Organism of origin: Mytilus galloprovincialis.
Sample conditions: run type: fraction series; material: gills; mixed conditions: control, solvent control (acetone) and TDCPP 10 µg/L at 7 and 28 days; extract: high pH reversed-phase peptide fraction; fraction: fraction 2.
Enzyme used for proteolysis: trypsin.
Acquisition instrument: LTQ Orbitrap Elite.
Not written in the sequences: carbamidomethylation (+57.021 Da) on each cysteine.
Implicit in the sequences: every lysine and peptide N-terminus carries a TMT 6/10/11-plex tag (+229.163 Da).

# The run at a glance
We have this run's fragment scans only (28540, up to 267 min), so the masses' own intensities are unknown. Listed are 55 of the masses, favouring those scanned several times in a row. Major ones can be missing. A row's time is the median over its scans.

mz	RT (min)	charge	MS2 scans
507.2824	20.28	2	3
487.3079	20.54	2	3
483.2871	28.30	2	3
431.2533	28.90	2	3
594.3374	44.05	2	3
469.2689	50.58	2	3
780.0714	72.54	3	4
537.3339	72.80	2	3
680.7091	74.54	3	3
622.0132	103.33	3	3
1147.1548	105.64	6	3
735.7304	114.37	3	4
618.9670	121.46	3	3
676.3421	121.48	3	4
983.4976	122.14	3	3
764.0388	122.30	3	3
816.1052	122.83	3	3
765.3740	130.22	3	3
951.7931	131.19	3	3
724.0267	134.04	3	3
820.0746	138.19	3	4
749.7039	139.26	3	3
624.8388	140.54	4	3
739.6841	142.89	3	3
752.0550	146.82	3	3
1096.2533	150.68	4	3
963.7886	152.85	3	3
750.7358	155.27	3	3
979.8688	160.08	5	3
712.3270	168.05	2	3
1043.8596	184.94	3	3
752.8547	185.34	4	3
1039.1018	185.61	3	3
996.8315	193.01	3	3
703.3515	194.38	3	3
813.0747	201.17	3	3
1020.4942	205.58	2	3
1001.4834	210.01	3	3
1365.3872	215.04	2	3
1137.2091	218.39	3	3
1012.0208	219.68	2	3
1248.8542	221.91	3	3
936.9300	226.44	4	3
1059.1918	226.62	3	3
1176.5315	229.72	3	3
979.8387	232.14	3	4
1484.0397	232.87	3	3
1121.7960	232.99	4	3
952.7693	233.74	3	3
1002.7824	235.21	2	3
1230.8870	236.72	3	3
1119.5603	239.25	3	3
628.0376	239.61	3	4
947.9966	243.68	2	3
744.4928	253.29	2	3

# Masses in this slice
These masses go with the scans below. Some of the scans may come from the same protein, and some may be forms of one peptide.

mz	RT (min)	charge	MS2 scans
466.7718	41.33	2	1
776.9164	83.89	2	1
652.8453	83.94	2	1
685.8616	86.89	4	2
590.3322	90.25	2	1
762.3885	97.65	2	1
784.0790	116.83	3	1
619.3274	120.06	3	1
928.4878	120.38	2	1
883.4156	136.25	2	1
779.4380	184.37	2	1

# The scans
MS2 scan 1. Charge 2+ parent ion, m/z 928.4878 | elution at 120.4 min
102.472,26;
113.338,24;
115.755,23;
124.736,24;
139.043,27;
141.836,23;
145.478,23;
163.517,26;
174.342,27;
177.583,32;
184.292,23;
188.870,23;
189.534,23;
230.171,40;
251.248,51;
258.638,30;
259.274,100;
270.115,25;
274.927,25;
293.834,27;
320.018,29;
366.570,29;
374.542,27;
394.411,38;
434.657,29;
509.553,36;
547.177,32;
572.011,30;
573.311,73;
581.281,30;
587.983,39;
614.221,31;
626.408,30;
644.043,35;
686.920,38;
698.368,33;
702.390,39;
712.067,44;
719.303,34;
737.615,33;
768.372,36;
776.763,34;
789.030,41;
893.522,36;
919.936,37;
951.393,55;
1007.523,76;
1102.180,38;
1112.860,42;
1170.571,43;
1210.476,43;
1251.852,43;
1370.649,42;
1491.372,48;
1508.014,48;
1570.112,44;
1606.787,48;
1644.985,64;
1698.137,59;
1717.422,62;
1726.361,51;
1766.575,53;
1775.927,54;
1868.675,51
Fragment ions: 1170.571 y8, 573.311 b3 +DLD, 1007.523 b7, 702.390 y4-H2O, 230.171 tag ion
Peptide call: DLDIYGTEESQK, highly likely

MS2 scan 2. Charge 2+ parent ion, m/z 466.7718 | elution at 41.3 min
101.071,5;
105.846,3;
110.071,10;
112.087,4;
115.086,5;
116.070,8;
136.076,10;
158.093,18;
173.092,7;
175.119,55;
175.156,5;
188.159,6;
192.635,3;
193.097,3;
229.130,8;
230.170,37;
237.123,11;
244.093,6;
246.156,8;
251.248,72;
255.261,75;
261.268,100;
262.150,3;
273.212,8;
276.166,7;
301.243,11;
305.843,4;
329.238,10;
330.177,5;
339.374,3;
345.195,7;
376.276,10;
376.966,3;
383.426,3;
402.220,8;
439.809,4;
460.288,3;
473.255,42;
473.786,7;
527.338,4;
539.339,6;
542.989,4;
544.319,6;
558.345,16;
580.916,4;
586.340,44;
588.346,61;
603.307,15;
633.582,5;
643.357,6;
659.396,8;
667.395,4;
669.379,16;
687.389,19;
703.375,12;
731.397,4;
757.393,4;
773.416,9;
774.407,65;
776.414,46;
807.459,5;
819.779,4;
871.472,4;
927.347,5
Fragment ions: 175.119 y1 +R, 246.156 y2 +A, 460.288 y4 +LT, 588.346 y6 +GA, 345.195 b1 +D, 402.220 b2 +G, 473.255 b3 +A, 586.340 b4 +L, 687.389 b5 +T, 158.093 y1-NH3, 229.130 y2-NH3, 330.177 y3-NH3, 669.379 b5-H2O, 558.345 a4, 659.396 a5, 112.087 immonium R-NH3, 230.170 tag ion
Peptide call: DGALTAR, highly likely

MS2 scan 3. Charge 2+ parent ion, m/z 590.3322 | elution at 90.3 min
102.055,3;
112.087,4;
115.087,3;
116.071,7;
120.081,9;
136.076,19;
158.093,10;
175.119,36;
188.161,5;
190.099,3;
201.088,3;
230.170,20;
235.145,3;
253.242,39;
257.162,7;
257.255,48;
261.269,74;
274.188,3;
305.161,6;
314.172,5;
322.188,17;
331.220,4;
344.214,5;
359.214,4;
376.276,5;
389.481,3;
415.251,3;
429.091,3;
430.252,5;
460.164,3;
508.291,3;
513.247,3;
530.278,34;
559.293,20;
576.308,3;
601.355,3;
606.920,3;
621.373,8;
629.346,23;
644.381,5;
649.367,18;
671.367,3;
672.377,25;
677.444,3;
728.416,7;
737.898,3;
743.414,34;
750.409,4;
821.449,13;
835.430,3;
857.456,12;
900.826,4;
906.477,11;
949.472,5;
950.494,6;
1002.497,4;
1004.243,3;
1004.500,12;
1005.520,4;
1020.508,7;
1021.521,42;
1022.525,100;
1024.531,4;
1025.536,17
Fragment ions: 175.119 y1 +R, 274.188 y2 +V, 508.291 y4 +AY, 621.373 y5 +L, 750.409 y6 +E, 821.449 y7 +A, 359.214 b1 +E, 430.252 b2 +A, 559.293 b3 +E, 672.377 b4 +L, 743.414 b5 +A, 906.477 b6 +Y, 158.093 y1-NH3, 257.162 y2-NH3, 331.220 a1, 644.381 a4, 314.172 int. AEL, 102.055 immonium E, 112.087 immonium R-NH3, 136.076 immonium Y, 230.170 tag ion
Peptide call: EAELAYVR, almost certain

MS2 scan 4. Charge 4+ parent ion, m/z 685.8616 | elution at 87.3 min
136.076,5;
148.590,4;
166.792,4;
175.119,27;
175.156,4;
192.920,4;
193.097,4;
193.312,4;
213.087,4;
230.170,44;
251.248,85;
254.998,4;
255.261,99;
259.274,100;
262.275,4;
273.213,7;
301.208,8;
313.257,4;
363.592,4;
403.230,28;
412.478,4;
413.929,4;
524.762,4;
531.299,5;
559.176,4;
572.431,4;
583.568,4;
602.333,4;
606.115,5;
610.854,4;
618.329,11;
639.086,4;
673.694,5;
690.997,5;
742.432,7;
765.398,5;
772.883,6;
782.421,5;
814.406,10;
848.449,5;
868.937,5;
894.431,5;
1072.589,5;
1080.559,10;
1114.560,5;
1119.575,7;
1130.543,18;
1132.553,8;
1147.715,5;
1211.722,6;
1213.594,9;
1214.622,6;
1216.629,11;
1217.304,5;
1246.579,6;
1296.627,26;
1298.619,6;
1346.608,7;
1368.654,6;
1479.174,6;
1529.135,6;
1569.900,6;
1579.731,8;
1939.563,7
Fragment ions: 175.119 y1 +R, 403.230 y3 +VE, 1119.575 y7, 1216.629 y8 +P, 301.208 b1 +A, 531.299 b3 +TE, 618.329 b4 +S, 765.398 b5 +F, 868.937 b12++, 273.213 a1, 230.170 tag ion
Peptide call: ATESFKDTDAPDEKDVER, almost certain

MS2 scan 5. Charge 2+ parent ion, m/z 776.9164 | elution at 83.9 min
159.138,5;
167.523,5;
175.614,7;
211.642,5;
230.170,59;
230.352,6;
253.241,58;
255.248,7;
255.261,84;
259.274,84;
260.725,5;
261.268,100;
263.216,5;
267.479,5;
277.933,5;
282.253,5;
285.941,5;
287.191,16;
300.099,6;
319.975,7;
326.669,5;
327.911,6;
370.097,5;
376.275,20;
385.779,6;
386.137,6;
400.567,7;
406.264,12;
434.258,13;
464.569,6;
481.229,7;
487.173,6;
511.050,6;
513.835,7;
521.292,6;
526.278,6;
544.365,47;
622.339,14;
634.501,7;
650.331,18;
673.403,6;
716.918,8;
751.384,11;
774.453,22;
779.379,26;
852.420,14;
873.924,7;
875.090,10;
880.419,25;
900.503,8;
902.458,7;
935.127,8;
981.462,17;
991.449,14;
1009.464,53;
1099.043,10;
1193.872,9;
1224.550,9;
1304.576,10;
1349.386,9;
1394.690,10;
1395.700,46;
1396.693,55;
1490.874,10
Fragment ions: 376.275 y1 +K, 544.365 y3 +PA, 673.403 y4 +E, 774.453 y5 +T, 287.191 b1 +G, 434.258 b2 +F, 521.292 b3 +S, 650.331 b4 +E, 779.379 b5 +E, 880.419 b6 +T, 1009.464 b7 +E, 991.449 b7-H2O, 406.264 a2, 622.339 a4, 751.384 a5, 230.170 tag ion
Peptide call: GFSEETEPAK, almost certain

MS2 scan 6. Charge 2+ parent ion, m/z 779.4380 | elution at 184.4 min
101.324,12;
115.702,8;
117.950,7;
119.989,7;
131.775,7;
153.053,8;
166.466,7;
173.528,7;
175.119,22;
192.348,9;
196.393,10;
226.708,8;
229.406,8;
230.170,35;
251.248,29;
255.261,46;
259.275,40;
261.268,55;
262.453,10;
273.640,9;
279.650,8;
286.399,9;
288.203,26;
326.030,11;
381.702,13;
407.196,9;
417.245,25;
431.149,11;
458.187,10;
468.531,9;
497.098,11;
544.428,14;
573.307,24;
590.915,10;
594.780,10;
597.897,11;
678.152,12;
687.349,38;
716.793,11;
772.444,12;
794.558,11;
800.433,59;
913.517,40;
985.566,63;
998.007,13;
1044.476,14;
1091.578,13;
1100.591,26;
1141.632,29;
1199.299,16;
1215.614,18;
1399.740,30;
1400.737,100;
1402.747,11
Fragment ions: 175.119 y1 +R, 288.203 y2 +L, 417.245 y3 +E, 985.566 y8, 1100.591 y9 +D, 1215.614 y10 +D, 573.307 b3 +LDD, 687.349 b4 +N, 800.433 b5 +I, 913.517 b6 +L, 1141.632 b8 +LD, 772.444 a5, 458.187 int. DDNI, 230.170 tag ion
Peptide call: LDDNILLDELR, almost certain

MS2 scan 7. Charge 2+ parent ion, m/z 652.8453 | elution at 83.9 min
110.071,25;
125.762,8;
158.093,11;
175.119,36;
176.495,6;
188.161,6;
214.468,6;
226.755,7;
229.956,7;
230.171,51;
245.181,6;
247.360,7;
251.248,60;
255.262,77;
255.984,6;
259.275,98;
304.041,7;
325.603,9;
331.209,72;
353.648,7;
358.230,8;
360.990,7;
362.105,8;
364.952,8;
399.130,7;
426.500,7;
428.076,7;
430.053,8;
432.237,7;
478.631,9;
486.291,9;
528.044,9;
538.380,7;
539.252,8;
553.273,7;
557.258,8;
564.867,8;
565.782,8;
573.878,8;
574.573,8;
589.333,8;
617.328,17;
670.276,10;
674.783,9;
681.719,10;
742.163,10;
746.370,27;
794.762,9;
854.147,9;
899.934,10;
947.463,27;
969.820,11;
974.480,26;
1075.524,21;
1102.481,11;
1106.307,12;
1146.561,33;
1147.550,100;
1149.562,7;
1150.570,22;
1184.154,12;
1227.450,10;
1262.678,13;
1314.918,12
Fragment ions: 175.119 y1 +R, 331.209 y3 +GV, 947.463 y9, 358.230 b1 +Q, 486.291 b3 +GA, 617.328 b4 +M, 746.370 b5 +E, 974.480 b7 +ID, 158.093 y1-NH3, 589.333 a4, 230.171 tag ion
Peptide call: QGAMEIDGVR, more likely than not

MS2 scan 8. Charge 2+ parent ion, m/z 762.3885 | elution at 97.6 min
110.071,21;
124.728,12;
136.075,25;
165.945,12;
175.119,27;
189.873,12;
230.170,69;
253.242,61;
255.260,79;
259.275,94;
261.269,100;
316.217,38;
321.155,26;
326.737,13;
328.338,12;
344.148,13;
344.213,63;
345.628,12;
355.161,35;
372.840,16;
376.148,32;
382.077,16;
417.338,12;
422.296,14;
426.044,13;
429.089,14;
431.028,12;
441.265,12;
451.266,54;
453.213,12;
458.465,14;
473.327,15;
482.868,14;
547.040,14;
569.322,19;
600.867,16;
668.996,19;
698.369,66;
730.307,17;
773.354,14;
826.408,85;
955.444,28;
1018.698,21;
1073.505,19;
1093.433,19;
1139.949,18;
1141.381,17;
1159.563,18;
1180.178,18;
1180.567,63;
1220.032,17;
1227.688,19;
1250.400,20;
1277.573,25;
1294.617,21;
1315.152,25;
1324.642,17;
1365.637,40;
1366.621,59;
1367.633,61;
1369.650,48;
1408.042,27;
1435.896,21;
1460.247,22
Fragment ions: 175.119 y1 +R, 451.266 y3 +IY, 826.408 y6 +PYD, 955.444 y7 +E, 1180.567 y9 +PQ, 344.213 b1 +N, 441.265 b2 +P, 569.322 b3 +Q, 698.369 b4 +E, 1073.505 b7 +PYD, 321.155 y2-NH3, 316.217 a1, 355.161 int. PQE, 376.148 int. PYD, 730.307 int. PQEPYD, 136.075 immonium Y, 230.170 tag ion
Peptide call: NPQEPYDIYR, almost certain

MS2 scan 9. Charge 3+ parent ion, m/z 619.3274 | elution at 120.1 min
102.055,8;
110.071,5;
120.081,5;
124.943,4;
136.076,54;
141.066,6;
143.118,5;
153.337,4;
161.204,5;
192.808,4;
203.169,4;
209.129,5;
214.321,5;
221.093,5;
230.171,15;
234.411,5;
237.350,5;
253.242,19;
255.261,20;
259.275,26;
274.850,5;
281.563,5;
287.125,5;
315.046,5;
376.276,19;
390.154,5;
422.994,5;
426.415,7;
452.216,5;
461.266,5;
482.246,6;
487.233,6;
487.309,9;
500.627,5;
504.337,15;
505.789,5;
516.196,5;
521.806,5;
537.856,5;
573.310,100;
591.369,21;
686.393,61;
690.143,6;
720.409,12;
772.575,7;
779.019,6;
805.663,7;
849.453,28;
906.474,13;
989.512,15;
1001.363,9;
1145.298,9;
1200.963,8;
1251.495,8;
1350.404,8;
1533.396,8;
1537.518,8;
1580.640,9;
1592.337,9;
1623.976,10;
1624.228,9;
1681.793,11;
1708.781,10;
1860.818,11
Fragment ions: 376.276 y1 +K, 504.337 y2 +Q, 591.369 y3 +S, 720.409 y4 +E, 573.310 b3 +DLD, 686.393 b4 +I, 849.453 b5 +Y, 906.474 b6 +G, 487.309 y2-NH3, 989.512 b7-H2O, 221.093 int. YG, 102.055 immonium E, 136.076 immonium Y, 230.171 tag ion
Peptide call: DLDIYGTEESQK, almost certain

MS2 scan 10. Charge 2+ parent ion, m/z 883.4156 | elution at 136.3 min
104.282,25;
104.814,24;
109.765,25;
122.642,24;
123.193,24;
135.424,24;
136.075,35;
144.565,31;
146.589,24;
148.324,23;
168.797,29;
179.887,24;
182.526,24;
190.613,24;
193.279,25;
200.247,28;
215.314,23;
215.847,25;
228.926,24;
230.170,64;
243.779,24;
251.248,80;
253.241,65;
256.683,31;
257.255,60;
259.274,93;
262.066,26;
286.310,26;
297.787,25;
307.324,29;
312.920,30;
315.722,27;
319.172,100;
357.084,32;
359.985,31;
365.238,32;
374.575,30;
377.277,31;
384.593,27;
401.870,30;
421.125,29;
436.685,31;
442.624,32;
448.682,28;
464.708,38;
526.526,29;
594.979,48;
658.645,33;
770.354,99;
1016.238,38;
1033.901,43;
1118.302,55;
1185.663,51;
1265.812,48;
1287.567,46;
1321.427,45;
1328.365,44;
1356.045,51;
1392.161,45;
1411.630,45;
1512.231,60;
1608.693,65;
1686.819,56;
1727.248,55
Fragment ions: 319.172 y3 +GSR, 770.354 b4, 365.238 a1, 136.075 immonium Y, 230.170 tag ion
Peptide call: YFDDAIQSYDGSR, about even

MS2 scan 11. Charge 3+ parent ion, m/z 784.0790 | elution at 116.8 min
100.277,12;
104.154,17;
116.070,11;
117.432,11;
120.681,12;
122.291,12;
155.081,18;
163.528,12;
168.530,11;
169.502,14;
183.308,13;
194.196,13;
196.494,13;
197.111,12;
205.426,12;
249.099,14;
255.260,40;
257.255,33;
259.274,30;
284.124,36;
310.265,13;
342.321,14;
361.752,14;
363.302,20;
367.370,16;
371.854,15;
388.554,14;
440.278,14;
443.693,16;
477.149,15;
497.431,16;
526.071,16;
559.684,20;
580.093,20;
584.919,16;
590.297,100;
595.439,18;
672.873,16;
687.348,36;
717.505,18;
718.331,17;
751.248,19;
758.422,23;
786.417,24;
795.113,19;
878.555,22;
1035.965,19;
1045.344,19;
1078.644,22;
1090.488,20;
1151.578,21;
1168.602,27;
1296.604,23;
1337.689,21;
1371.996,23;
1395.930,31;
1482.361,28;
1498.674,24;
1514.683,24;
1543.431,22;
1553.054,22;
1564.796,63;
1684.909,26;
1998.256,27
Fragment ions: 1168.602 y10, 1564.796 y14, 590.297 b4, 687.348 b5 +P, 786.417 b6 +V, 1151.578 y10-NH3, 758.422 a6
Peptide call: GTSDPVPGELTDNTAQHLIR, about even

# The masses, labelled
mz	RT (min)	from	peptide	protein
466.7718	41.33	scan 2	DGALTAR	NF-kappa-B inhibitor zeta (A0A8B6CK78)
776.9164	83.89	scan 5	GFSEETEPAK	NF-kappa-B inhibitor zeta (A0A8B6CK78)
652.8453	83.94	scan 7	QGAMEIDGVR (uncertain)	Laminin, alpha 3/5 (A0A8B6G9Q8), if the peptide is right
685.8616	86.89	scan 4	ATESFKDTDAPDEKDVER	a variant or close relative of Major vault protein (A0A8B6C847)
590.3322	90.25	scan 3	EAELAYVR	a variant or close relative of Major vault protein (A0A8B6C847)
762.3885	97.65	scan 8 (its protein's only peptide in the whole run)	NPQEPYDIYR	Uncharacterized protein (A0A8B6BHI6) (rests on one peptide)
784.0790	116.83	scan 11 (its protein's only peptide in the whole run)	GTSDPVPGELTDNTAQHLIR (uncertain)	Deleted in lung and esophageal cancer protein 1 (A0A8B6CZ47), if the peptide is right (rests on one peptide)
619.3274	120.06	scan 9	DLDIYGTEESQK	Uncharacterized protein (A0A8B6H7L9)
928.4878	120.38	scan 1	DLDIYGTEESQK	Uncharacterized protein (A0A8B6H7L9)
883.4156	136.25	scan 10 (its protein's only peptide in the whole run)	YFDDAIQSYDGSR (only a guess)	Tetratricopeptide repeat protein 21B (A0A8B6C4R0), if the peptide is right (rests on one peptide)
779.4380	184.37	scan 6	LDDNILLDELR	Uncharacterized protein (A0A8B6H7L9)

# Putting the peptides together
- Scans 1, 6 and 9: 2 peptides of Uncharacterized protein (MGAL_10B086313, A0A8B6H7L9). These scans cover residues 18-28 and 52-63 of its 1097 residues.
- Scans 2 and 5: 2 peptides of NF-kappa-B inhibitor zeta (MGAL_10B036012, A0A8B6CK78). These scans cover residues 198-204 and 238-247 of its 894 residues.
- Scans 3 and 4: 2 peptides of Major vault protein (MGAL_10B062589, A0A8B6C847) or of its close relatives.